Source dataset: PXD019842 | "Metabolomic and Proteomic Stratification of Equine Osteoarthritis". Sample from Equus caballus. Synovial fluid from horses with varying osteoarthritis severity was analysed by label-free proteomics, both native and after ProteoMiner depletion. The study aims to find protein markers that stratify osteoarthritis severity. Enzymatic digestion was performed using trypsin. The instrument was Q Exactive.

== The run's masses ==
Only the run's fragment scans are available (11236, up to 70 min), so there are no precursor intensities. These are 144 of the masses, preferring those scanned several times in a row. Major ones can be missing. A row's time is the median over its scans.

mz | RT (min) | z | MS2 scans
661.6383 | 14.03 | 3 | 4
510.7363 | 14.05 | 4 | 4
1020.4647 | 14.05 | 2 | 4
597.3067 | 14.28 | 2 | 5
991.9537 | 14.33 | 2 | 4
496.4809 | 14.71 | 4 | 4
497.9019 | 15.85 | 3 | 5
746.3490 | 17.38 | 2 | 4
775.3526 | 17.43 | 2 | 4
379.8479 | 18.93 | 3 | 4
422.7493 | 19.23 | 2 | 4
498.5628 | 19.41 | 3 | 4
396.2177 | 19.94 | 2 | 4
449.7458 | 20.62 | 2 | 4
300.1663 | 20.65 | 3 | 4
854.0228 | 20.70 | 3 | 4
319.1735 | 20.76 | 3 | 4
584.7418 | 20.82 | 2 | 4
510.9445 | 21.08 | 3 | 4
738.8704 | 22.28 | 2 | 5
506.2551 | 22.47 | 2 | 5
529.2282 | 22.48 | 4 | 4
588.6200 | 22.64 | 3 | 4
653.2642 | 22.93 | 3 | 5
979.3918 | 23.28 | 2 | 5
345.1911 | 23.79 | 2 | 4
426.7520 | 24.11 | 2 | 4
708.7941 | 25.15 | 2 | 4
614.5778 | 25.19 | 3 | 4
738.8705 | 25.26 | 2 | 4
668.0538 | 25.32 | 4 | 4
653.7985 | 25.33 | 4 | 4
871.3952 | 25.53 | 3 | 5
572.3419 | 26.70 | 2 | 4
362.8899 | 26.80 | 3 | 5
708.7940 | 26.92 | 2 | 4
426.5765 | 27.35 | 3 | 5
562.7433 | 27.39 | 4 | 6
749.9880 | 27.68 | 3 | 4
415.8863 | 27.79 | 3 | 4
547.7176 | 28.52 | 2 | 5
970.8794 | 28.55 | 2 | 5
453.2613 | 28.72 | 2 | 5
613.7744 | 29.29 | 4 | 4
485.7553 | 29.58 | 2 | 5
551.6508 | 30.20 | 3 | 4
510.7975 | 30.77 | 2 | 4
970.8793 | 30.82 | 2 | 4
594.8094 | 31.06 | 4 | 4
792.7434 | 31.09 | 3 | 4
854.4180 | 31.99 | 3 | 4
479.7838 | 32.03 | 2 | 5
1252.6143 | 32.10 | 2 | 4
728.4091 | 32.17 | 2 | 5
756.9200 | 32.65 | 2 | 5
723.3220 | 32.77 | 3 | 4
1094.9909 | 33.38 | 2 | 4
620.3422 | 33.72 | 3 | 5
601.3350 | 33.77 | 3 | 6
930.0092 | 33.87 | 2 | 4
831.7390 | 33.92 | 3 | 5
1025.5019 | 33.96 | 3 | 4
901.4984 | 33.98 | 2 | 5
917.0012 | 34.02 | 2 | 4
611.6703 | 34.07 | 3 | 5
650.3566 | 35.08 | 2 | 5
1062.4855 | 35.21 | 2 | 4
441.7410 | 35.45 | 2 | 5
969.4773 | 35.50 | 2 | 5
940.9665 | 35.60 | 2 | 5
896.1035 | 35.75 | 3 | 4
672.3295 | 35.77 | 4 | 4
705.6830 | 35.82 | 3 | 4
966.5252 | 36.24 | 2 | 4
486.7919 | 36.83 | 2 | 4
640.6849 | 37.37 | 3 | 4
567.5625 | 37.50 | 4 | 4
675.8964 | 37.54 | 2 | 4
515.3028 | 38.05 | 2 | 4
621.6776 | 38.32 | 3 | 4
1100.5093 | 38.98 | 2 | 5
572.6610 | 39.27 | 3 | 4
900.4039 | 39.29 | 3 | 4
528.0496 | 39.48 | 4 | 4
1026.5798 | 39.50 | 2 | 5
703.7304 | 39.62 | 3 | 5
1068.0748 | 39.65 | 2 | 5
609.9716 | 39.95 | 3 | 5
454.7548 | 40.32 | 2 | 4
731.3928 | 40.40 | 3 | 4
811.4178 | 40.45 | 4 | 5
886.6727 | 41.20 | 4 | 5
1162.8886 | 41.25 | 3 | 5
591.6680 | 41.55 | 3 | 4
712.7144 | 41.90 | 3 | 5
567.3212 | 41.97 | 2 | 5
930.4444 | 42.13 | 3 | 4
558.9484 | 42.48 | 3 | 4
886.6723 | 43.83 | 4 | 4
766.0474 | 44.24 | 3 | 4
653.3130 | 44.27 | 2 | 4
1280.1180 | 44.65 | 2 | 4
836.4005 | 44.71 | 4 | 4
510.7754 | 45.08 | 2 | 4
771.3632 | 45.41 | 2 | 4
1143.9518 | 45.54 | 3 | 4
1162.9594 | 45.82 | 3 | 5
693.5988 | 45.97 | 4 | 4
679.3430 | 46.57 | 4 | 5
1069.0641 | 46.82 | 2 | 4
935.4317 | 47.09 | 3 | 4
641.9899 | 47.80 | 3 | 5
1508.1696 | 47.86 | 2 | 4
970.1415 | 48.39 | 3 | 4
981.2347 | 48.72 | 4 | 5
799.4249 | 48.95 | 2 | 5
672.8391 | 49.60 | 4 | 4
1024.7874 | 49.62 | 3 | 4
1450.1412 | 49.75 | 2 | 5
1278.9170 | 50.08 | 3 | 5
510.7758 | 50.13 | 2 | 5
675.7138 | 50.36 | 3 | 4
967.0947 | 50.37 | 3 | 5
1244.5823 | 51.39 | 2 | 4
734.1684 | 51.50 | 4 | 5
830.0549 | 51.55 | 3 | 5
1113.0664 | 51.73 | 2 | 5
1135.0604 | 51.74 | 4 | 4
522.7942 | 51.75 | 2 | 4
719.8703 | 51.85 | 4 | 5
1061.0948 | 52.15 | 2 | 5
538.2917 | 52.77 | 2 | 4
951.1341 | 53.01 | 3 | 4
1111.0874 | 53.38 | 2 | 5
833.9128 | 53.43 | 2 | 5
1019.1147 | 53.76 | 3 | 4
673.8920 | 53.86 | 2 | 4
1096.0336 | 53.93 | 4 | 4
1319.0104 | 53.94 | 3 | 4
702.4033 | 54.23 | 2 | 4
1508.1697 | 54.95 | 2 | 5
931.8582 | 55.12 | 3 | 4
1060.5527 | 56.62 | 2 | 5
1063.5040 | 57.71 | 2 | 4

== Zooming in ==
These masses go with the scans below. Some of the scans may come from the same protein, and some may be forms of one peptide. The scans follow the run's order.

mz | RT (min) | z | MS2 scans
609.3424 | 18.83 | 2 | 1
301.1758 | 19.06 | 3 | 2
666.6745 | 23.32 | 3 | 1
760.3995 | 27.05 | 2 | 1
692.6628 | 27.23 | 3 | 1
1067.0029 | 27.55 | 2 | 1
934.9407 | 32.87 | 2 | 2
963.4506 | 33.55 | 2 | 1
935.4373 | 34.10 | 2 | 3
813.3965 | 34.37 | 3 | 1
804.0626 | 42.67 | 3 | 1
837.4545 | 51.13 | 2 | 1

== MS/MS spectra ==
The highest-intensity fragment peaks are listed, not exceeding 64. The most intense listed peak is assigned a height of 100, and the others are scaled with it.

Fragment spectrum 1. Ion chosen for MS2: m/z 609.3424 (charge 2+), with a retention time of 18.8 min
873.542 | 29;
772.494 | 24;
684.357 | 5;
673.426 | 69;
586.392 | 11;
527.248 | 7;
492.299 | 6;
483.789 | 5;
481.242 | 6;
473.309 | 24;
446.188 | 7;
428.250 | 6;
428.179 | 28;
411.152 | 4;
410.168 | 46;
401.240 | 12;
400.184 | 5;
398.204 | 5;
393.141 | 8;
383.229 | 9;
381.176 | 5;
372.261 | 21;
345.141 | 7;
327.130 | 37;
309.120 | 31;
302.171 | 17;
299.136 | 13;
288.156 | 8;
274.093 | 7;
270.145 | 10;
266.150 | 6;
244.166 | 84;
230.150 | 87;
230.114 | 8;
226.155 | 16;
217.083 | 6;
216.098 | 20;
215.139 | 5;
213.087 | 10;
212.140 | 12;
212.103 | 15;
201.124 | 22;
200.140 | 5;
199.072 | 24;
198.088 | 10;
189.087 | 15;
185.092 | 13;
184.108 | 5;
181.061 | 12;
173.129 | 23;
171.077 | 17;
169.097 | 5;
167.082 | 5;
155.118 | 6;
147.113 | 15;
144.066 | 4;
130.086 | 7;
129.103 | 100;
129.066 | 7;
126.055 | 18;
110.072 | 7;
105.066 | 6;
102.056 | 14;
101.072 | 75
Assignment: ESQTVSITKPK
Confidence in the match: 0.99
Alternatives: none
Annotation: {"immonium Q": 101.072, "a1": 102.056, "y1-H2O": 129.103, "y1-NH3": 130.086, "y1": 147.113, "a2": 189.087, "b2-H2O": 199.072, "b2": 217.083, "y2-H2O": 226.155, "y2": 244.166, "int TVS-H2O": 270.145, "int TVS": 288.156, "int SIT": 302.171, "b3-H2O": 327.130, "b3": 345.141, "y3": 372.261, "int TVSI": 401.240, "b4-H2O": 428.179, "b4": 446.188, "y4": 473.309, "y9-H2O²⁺": 492.299, "b5-H2O": 527.248, "y5": 586.392, "y6": 673.426, "y7": 772.494, "y8": 873.542}

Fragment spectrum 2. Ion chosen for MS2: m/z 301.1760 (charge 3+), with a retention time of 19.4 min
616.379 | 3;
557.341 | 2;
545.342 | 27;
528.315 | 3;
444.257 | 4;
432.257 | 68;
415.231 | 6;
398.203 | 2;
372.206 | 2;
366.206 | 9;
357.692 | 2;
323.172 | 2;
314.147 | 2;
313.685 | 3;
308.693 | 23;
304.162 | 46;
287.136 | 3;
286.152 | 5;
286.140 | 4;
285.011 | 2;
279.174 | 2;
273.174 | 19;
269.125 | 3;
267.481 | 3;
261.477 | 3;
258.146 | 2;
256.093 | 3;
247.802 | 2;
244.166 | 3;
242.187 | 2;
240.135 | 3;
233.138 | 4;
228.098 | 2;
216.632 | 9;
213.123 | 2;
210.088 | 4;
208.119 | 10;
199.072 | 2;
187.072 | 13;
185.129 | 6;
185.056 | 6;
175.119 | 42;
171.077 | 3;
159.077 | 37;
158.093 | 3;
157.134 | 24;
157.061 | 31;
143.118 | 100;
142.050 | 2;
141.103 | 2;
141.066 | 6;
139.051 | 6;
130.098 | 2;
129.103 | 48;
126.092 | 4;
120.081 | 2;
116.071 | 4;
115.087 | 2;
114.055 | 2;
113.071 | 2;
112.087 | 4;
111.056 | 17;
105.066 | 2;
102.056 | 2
Assignment: VGEAIREK
Confidence in the match: 0.40
Alternatives: VGEALREK - 0.40; QDLLKER - 0.15
Annotation under the best match: {"immonium E": 102.056, "immonium R-NH3": 112.087, "a2": 129.103, "y3-NH3²⁺": 208.119, "y3²⁺": 216.632, "a3": 258.146, "y4²⁺": 273.174, "b3": 286.140, "y5²⁺": 308.693, "b6²⁺": 313.685, "y3-NH3": 415.231, "y3": 432.257, "y4-NH3": 528.315, "y4": 545.342, "y5": 616.379}

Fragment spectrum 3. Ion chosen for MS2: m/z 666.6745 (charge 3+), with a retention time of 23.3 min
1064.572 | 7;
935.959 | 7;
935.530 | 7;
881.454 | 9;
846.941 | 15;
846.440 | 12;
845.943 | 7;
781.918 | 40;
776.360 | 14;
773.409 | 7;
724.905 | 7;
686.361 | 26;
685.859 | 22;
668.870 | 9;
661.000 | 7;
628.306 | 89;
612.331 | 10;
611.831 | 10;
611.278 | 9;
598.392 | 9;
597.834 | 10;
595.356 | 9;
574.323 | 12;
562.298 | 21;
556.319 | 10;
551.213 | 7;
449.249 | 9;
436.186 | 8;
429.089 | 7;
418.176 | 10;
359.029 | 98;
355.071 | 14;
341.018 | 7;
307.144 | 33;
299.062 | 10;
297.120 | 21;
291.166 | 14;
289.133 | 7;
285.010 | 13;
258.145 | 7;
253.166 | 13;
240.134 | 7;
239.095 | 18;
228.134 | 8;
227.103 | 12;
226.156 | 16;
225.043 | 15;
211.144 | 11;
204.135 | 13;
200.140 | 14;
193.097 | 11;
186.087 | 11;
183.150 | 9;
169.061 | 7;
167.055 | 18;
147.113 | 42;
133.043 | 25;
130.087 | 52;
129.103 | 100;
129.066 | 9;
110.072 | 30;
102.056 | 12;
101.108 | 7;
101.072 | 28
Assignment: NLREDIRPEVPKDEC(cam)K
Confidence in the match: 0.99
Alternatives: none
Annotation: {"immonium K": 101.108, "immonium E": 102.056, "y1-H2O": 129.103, "y1-NH3": 130.087, "immonium C(cam)": 133.043, "y1": 147.113, "a2": 200.140, "b2": 228.134, "y2-H2O": 289.133, "y2": 307.144, "y3-H2O": 418.176, "y3": 436.186, "b7²⁺": 449.249, "y4": 551.213, "b9²⁺": 562.298, "b5-NH3": 611.278, "b10²⁺": 611.831, "b10²⁺+i": 612.331, "b5": 628.306, "p-NH3³⁺": 661.000, "y11²⁺": 685.859, "y11²⁺+i": 686.361, "b13-NH3²⁺": 773.409, "y6": 776.360, "b13²⁺": 781.918, "b14²⁺": 846.440, "b14²⁺+i": 846.941}

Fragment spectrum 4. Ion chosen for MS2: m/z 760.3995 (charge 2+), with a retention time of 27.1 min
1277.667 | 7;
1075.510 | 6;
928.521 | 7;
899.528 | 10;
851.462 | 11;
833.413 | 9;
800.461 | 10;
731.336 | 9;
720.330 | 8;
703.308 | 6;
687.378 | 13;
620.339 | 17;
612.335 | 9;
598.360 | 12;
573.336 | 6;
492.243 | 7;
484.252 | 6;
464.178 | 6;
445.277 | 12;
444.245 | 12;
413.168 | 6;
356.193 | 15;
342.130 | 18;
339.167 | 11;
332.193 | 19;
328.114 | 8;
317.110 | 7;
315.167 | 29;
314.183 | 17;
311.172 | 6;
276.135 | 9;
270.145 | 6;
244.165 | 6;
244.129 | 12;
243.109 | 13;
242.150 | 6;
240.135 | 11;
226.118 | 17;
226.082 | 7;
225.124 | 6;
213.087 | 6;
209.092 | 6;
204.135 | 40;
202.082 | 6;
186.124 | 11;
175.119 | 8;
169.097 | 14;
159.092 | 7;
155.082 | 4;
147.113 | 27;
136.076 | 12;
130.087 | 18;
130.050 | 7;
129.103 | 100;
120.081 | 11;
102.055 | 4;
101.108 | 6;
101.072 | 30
Assignment: KN(deam)SNFQLNQLQGK
Confidence in the match: 0.65
Alternatives: KNSN(deam)FQLNQLQGK - 0.30
These differ only in where the modification sits.
Annotation under the best match: {"immonium Q": 101.072, "a1": 101.108, "immonium F": 120.081, "y1-H2O": 129.103, "y1-NH3": 130.087, "y1": 147.113, "y2-H2O": 186.124, "y2": 204.135, "b2-H2O": 226.118, "b2": 244.129, "y3-H2O": 314.183, "y3-NH3": 315.167, "int N(deam)SN": 317.110, "y3": 332.193, "int QLN": 356.193, "y4": 445.277, "int N(deam)SNF": 464.178, "int QLNQ": 484.252, "y5": 573.336, "y6": 687.378, "b6-NH3": 703.308, "b6": 720.330, "y7": 800.461, "b7": 833.413, "y8": 928.521, "b9": 1075.510}

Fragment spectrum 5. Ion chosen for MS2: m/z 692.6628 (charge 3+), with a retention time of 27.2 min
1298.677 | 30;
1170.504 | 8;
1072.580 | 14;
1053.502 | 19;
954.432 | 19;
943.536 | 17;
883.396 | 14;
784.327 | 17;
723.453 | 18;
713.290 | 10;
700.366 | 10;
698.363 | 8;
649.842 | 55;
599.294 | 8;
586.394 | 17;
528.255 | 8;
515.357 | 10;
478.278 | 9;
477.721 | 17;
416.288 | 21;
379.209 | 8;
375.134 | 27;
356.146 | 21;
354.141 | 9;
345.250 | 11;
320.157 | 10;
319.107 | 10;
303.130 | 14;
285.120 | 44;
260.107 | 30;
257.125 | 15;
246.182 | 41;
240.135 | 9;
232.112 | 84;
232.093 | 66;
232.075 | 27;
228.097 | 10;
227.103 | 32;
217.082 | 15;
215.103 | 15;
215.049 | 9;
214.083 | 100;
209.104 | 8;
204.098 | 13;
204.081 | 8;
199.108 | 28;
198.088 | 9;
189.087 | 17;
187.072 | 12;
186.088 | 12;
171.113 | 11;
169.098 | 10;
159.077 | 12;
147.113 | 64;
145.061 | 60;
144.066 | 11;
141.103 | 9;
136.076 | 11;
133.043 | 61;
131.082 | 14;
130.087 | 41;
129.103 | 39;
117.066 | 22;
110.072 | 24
Assignment: SGSAC(cam)VDTPEEGYHAVAVVK
Confidence in the match: 0.99
Alternatives: none
Annotation: {"immonium H": 110.072, "a2": 117.066, "y1-H2O": 129.103, "y1-NH3": 130.087, "int SA-CO": 131.082, "immonium C(cam)": 133.043, "immonium Y": 136.076, "b2": 145.061, "y1": 147.113, "int SA": 159.077, "int AV": 171.113, "int EG": 187.072, "int DT-CO": 189.087, "int TP": 199.108, "int AC(cam)-CO": 204.081, "a3": 204.098, "int HA": 209.104, "b3-H2O": 214.083, "int VD": 215.103, "int DT": 217.082, "int PE": 227.103, "int AC(cam)": 232.075, "b3": 232.093, "int C(cam)V-CO": 232.112, "y2": 246.182, "int C(cam)V": 260.107, "b4-H2O": 285.120, "b4": 303.130, "int SAC(cam)": 319.107, "y3": 345.250, "int PEE": 356.146, "int C(cam)VD": 375.134, "int HAVA": 379.209, "y4": 416.288, "y5": 515.357, "y6": 586.394, "y12²⁺": 649.842, "y13²⁺": 700.366, "int PEEGYH": 713.290, "y7": 723.453, "y9": 943.536, "y10": 1072.580, "y12": 1298.677}

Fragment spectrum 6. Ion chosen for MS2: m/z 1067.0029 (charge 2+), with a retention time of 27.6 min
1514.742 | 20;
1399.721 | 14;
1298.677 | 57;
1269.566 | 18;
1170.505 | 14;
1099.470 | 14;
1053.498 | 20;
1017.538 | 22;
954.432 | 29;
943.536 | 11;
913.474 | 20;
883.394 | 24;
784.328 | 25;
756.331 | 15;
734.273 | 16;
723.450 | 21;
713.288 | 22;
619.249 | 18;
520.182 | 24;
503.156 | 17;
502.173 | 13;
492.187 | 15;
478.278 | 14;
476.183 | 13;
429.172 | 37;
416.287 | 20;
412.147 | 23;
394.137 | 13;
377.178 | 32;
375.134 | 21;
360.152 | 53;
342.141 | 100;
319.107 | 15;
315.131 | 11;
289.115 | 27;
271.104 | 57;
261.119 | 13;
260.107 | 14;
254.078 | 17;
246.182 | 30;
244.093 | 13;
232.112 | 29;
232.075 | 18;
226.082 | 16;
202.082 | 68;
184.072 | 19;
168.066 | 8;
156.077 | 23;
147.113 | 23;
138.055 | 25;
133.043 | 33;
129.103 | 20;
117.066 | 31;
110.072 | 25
Compared with scan 5, the neutral mass is about 57.02 Da heavier. Shared peaks include that scan's y1, y2, y4, y7, y9 and y12. Moved by the same mass: that scan's b2 to 202.082, b3 to 289.115, b4 to 360.152.
Assignment: (cam)-SGSAC(cam)VDTPEEGYHAVAVVK
Confidence in the match: 0.75
Alternatives: none
Annotation: {"immonium H": 110.072, "a1": 117.066, "y1-H2O": 129.103, "immonium C(cam)": 133.043, "y1": 147.113, "b2-H2O": 184.072, "b2": 202.082, "int AC(cam)": 232.075, "int C(cam)V-CO": 232.112, "y2": 246.182, "int C(cam)V": 260.107, "a3": 261.119, "b3-H2O": 271.104, "b3": 289.115, "int SAC(cam)": 319.107, "b4-H2O": 342.141, "b4": 360.152, "int C(cam)VD": 375.134, "y4": 416.287, "int C(cam)VDT": 476.183, "a5": 492.187, "b5-H2O": 502.173, "b5": 520.182, "b6": 619.249, "int PEEGYH": 713.288, "y7": 723.450, "b7": 734.273, "y9": 943.536, "y12": 1298.677, "y13": 1399.721, "y14": 1514.742}

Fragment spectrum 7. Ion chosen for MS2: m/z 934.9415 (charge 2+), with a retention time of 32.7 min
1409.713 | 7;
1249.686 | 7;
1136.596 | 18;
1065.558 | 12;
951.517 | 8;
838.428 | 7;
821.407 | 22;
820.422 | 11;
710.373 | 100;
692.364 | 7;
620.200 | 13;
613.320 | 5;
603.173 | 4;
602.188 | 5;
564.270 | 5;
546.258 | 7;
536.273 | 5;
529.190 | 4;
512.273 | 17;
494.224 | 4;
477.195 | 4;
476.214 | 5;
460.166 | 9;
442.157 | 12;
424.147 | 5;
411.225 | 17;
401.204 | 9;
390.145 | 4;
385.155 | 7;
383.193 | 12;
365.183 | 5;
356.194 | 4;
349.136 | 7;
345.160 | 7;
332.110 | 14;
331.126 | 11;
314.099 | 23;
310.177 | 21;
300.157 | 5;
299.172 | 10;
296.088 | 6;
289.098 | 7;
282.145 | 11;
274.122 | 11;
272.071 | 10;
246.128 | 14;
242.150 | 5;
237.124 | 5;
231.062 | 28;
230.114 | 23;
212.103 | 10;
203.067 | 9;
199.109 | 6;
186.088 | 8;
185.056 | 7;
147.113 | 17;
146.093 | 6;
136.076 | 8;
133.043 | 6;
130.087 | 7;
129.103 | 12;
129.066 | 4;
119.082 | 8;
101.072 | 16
Assignment: DDTQC(cam)LANLQPTTTYK
Confidence in the match: 0.99
Alternatives: none
Annotation: {"immonium Q": 101.072, "y1-H2O": 129.103, "y1-NH3": 130.087, "immonium C(cam)": 133.043, "immonium Y": 136.076, "y1": 147.113, "int AN": 186.088, "int PT": 199.109, "a2": 203.067, "int TQ-H2O": 212.103, "int TQ": 230.114, "b2": 231.062, "int LQ": 242.150, "int C(cam)L-CO": 246.128, "int C(cam)L": 274.122, "int PTT-H2O": 282.145, "int QC(cam)": 289.098, "int LAN": 299.172, "int PTT": 300.157, "y2": 310.177, "b3-H2O": 314.099, "b3": 332.110, "int C(cam)LA": 345.160, "int NLQ": 356.194, "int TQC(cam)": 390.145, "int PTTT": 401.204, "y3": 411.225, "b4-H2O": 442.157, "b4": 460.166, "y4": 512.273, "int PTTTY": 564.270, "b5-H2O": 602.188, "b5-NH3": 603.173, "y5": 613.320, "b5": 620.200, "y6-H2O": 692.364, "y6": 710.373, "y7-H2O": 820.422, "y7-NH3": 821.407, "y7": 838.428, "y8": 951.517, "y9": 1065.558, "y10": 1136.596, "y11": 1249.686, "y12": 1409.713}

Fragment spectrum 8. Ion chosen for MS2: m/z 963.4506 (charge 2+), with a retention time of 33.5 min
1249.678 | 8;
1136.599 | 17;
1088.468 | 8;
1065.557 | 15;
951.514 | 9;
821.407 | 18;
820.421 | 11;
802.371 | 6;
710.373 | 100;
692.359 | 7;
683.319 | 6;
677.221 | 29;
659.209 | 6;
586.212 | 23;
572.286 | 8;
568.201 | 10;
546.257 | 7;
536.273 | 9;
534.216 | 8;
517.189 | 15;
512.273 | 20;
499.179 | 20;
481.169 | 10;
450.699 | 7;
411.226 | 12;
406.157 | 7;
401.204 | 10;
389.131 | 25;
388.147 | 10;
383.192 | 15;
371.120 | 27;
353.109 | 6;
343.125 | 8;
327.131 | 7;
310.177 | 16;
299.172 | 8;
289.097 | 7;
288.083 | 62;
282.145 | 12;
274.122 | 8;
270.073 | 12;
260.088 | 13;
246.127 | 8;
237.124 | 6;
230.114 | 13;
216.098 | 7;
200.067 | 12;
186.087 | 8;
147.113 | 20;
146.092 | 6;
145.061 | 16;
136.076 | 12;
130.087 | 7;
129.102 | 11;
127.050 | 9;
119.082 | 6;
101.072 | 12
Relative to scan 7, the neutral mass is about 57.02 Da heavier. Shared peaks include that scan's y2, y3, y4, y6, y8, y9, y10 and y11. Moved by the same mass: scan 7's b2 to 288.083, b3 to 389.131, b4 to 517.189, b5 to 677.221.
Assignment: (cam)-DDTQC(cam)LANLQPTTTYK
Confidence in the match: 0.70
Alternatives: none
Annotation: {"immonium Q": 101.072, "y1-H2O": 129.102, "y1-NH3": 130.087, "immonium Y": 136.076, "a1": 145.061, "y1": 147.113, "int AN": 186.087, "int TQ": 230.114, "int C(cam)L-CO": 246.127, "a2": 260.088, "b2-H2O": 270.073, "int C(cam)L": 274.122, "b2": 288.083, "int QC(cam)": 289.097, "int LAN": 299.172, "y2": 310.177, "b3-H2O": 371.120, "b3": 389.131, "int PTTT": 401.204, "y3": 411.226, "b4-H2O": 499.179, "y4": 512.273, "b4": 517.189, "b5-H2O": 659.209, "b5": 677.221, "y6-H2O": 692.359, "y6": 710.373, "y7-H2O": 820.421, "y7-NH3": 821.407, "y8": 951.514, "y9": 1065.557, "b9": 1088.468, "y10": 1136.599, "y11": 1249.678}

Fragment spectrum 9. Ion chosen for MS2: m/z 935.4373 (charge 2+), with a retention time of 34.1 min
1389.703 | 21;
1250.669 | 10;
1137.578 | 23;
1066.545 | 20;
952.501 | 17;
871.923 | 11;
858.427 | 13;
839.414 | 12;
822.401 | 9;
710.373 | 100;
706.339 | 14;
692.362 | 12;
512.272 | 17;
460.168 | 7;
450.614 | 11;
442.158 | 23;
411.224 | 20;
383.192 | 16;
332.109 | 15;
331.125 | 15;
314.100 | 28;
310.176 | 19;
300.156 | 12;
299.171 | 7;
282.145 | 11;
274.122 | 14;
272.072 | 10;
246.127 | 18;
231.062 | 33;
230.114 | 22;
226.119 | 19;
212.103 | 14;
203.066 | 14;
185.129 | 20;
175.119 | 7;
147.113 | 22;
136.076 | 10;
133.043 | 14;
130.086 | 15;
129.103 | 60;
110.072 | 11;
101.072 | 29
Compared with scan 7, the neutral mass is about 0.99 Da heavier. The peaks in common include that scan's b2, b3, b4, y1, y2, y3, y4 and y6. Shifted by that mass: that scan's y7 to 839.414, y8 to 952.501, y9 to 1066.545, y10 to 1137.578, y11 to 1250.669.
Assignment: DDTQC(cam)LANLQ(deam)PTTTYK
Confidence in the match: 0.99
Alternatives: none
Annotation: {"immonium Q": 101.072, "y1-H2O": 129.103, "y1-NH3": 130.086, "immonium C(cam)": 133.043, "immonium Y": 136.076, "y1": 147.113, "int LA": 185.129, "a2": 203.066, "int TQ-H2O": 212.103, "int TQ": 230.114, "b2": 231.062, "int C(cam)L-CO": 246.127, "int C(cam)L": 274.122, "int PTT-H2O": 282.145, "int LAN": 299.171, "int PTT": 300.156, "y2": 310.176, "b3-H2O": 314.100, "b3": 332.109, "y3": 411.224, "b4-H2O": 442.158, "b4": 460.168, "y4": 512.272, "y6-H2O": 692.362, "y6": 710.373, "y7": 839.414, "y8": 952.501, "y9": 1066.545, "y10": 1137.578, "y11": 1250.669}

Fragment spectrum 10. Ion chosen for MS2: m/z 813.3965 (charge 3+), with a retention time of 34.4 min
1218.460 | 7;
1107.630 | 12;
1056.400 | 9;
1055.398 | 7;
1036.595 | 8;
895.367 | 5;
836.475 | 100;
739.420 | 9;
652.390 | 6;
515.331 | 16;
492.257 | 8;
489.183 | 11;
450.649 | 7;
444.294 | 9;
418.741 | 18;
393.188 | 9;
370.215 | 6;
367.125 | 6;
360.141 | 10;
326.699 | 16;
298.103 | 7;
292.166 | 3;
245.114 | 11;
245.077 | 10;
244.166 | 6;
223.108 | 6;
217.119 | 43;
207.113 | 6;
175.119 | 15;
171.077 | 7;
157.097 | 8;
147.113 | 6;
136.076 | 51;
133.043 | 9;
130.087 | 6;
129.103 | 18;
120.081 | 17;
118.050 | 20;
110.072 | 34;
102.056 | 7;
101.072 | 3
Assignment: unassigned

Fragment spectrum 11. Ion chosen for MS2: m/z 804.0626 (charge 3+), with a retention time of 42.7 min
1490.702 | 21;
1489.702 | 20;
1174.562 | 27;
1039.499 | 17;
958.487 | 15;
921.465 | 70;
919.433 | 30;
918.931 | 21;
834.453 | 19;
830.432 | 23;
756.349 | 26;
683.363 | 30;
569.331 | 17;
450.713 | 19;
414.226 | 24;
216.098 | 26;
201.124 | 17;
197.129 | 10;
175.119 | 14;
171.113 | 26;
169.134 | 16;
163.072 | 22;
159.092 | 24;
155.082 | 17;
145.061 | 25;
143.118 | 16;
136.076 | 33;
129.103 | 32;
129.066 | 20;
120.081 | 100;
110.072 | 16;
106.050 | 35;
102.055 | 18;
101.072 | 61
Assignment: AWRPTAFQSELSDPVELQVAGS, carrying a sodium ion in place of a proton (+21.982 Da) at an undetermined site
Confidence in the match: 0.40
Alternatives: none
Annotation: {"immonium Q": 101.072, "immonium E": 102.055, "y1": 106.050, "immonium F": 120.081, "int AG": 129.066, "int VA-CO": 143.118, "y2-H2O": 145.061, "immonium W": 159.092, "y2": 163.072, "int PV-CO": 169.134, "int VA": 171.113, "int PV": 197.129, "int LS": 201.124, "y3-H2O": 216.098, "b3": 414.226, "b6": 683.363, "b7": 830.432, "b16²⁺": 918.931, "b16²⁺+i": 919.433, "y9": 921.465, "b8": 958.487, "b18²⁺": 1039.499, "b10": 1174.562, "b13": 1489.702, "b13+i": 1490.702}

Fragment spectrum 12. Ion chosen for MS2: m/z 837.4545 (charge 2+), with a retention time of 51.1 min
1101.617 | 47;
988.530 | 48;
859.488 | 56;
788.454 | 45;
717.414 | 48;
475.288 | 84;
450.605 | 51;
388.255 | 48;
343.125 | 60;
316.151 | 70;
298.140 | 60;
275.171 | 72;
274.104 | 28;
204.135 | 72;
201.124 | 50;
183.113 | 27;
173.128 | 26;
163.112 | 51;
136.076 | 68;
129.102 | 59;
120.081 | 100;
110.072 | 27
Assignment: unknown

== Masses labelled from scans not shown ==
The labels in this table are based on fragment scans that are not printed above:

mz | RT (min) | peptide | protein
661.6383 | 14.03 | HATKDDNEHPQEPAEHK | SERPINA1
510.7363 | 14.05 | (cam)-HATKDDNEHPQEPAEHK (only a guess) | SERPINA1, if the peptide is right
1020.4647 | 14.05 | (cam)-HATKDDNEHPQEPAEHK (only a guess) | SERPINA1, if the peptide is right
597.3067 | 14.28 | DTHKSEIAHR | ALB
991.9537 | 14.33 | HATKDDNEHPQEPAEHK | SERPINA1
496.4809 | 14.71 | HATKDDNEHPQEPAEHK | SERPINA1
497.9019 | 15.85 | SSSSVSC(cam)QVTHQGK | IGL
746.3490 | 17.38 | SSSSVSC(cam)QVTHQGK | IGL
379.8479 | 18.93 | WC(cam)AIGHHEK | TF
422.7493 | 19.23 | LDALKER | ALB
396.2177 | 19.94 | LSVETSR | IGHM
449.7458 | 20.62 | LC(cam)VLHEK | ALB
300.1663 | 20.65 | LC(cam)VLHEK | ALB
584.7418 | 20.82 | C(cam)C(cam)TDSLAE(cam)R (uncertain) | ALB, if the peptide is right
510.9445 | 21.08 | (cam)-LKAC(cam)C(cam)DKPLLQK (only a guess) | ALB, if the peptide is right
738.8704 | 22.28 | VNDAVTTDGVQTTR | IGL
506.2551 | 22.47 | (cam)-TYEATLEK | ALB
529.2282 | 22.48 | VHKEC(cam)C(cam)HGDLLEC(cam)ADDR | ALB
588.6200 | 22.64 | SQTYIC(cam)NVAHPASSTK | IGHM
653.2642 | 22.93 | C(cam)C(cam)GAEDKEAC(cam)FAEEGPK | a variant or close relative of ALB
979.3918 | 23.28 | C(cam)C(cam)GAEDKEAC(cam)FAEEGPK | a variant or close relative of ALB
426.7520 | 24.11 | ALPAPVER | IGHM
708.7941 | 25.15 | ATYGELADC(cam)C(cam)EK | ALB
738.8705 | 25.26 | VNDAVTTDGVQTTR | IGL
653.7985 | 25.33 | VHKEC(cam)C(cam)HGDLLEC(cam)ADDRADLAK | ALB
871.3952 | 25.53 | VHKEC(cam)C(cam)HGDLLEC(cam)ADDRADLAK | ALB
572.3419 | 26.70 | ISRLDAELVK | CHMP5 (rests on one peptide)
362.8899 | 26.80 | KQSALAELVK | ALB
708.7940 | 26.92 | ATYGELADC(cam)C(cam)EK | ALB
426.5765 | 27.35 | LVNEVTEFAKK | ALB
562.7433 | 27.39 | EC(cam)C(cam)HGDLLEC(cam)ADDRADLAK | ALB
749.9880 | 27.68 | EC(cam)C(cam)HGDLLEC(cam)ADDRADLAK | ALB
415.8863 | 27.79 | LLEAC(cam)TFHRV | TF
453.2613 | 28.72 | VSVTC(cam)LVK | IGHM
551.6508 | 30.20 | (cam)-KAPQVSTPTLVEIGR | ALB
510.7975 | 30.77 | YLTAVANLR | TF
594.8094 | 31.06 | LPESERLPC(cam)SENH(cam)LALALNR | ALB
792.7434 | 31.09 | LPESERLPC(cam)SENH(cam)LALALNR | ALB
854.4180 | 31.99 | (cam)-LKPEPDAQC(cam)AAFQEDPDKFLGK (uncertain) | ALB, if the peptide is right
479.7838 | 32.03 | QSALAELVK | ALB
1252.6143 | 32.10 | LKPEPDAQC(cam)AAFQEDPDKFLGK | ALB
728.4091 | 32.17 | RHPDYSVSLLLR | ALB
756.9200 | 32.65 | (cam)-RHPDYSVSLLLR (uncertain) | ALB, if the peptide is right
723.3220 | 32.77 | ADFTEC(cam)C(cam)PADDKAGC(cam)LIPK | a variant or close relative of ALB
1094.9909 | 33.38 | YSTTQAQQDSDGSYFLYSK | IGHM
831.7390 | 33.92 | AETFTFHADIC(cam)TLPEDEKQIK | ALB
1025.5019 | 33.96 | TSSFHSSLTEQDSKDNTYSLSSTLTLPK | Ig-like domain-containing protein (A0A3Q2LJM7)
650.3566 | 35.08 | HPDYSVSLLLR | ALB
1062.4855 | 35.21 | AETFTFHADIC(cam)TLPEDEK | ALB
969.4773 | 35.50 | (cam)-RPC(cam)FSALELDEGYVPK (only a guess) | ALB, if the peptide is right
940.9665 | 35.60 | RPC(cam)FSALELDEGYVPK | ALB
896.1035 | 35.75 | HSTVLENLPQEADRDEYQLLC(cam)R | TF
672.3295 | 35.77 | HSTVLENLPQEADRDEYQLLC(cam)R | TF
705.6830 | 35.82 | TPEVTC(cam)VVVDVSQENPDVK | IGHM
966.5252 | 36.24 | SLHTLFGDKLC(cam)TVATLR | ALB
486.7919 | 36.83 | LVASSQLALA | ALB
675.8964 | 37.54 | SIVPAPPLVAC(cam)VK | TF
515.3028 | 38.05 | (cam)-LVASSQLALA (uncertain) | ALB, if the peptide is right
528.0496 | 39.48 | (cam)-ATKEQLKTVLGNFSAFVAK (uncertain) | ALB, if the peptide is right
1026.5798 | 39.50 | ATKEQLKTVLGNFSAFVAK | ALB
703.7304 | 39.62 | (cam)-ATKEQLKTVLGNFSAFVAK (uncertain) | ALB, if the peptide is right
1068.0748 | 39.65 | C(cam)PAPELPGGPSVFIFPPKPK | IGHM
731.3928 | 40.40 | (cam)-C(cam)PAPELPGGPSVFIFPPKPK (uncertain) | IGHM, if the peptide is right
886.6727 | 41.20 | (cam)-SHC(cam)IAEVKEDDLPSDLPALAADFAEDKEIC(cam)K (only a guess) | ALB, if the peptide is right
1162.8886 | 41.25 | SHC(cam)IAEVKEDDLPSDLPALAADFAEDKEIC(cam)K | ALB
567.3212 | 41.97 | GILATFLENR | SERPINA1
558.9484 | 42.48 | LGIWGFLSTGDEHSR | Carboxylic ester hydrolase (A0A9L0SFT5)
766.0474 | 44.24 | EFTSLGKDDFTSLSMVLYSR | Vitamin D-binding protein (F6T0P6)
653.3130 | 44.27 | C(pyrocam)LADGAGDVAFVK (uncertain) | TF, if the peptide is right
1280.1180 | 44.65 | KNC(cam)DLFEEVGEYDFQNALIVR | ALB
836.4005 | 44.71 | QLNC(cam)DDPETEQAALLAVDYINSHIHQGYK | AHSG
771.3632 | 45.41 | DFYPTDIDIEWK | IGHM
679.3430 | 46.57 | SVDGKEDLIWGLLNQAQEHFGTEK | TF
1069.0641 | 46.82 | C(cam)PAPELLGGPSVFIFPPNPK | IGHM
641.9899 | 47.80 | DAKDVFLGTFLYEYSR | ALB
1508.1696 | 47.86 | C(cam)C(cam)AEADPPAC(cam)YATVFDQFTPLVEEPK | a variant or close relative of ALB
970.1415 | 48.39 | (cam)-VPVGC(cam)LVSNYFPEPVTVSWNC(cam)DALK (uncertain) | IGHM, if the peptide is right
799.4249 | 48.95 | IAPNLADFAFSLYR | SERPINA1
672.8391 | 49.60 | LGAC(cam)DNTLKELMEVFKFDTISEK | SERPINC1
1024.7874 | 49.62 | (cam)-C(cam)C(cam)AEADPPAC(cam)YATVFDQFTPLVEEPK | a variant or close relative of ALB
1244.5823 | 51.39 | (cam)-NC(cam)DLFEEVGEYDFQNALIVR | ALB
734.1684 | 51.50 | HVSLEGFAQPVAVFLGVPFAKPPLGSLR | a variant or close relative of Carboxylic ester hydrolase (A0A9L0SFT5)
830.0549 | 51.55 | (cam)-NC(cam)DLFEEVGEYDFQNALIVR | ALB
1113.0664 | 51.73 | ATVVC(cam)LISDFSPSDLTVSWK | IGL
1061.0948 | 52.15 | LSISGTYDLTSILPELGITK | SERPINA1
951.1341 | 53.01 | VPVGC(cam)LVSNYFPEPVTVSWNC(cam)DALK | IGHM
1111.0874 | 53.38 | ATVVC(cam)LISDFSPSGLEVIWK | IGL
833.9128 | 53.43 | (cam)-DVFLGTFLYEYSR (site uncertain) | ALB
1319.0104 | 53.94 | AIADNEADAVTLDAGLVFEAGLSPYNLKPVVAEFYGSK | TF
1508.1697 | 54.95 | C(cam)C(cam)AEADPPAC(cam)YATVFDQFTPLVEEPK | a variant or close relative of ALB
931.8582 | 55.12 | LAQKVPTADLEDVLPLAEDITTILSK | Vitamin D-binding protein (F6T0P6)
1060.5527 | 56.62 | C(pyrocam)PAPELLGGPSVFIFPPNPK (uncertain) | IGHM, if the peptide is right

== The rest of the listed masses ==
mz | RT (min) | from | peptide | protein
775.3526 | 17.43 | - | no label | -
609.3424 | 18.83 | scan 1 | ESQTVSITKPK | Ig-like domain-containing protein (H9GZV1)
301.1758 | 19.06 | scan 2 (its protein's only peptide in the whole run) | VGEAIREK (only a guess) | a variant or close relative of AKR1B1, if the peptide is right (rests on one peptide)
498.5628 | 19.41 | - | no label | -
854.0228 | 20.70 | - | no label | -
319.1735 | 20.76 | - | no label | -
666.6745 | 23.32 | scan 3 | NLREDIRPEVPKDEC(cam)K | TF
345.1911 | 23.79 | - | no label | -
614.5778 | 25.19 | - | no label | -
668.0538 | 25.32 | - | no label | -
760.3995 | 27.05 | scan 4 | KN(deam)SNFQLNQLQGK (site uncertain) | TF
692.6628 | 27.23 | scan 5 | SGSAC(cam)VDTPEEGYHAVAVVK | TF
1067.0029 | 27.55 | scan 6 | (cam)-SGSAC(cam)VDTPEEGYHAVAVVK (uncertain) | TF, if the peptide is right
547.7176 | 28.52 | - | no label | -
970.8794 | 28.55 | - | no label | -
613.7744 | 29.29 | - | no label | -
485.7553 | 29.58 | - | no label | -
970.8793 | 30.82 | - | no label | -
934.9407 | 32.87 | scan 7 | DDTQC(cam)LANLQPTTTYK | TF
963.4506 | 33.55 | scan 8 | (cam)-DDTQC(cam)LANLQPTTTYK (uncertain) | TF, if the peptide is right
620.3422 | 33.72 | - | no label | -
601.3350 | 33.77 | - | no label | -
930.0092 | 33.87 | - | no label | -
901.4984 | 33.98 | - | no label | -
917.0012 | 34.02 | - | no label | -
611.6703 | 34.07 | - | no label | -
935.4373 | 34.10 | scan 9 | DDTQC(cam)LANLQ(deam)PTTTYK | TF
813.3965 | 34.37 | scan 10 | no label | -
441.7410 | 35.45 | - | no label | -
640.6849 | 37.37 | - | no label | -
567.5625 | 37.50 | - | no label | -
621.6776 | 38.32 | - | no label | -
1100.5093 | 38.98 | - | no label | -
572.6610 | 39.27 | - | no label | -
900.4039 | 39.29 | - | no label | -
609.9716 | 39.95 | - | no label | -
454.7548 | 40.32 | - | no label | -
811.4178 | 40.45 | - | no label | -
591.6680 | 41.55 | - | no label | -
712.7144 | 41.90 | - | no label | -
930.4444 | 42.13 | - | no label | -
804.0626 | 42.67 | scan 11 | AWRPTAFQSELSDPVELQVAGS and a sodium ion in place of a proton (+21.982 Da), position not fixed by the fragments (only a guess) | A1BG, if the peptide is right
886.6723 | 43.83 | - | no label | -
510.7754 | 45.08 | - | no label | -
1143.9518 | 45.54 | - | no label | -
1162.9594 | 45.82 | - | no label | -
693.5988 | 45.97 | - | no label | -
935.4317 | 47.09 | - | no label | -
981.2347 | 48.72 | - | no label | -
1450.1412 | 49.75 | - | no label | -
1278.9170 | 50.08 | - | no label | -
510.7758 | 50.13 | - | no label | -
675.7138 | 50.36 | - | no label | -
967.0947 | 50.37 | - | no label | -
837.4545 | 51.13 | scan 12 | no label | -
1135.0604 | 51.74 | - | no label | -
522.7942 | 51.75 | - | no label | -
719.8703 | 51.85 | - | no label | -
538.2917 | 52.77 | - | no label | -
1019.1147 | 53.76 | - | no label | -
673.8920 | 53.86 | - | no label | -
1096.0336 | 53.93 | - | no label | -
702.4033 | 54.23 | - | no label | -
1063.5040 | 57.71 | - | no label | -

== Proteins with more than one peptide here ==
- Scans 3, 4, 5, 7 and 9: 4 peptides of Serotransferrin (TF, P27425). These scans cover residues 119-131, 346-361, 437-456 and 660-675 of its 706 residues. Scans 6 and 8 may belong here too.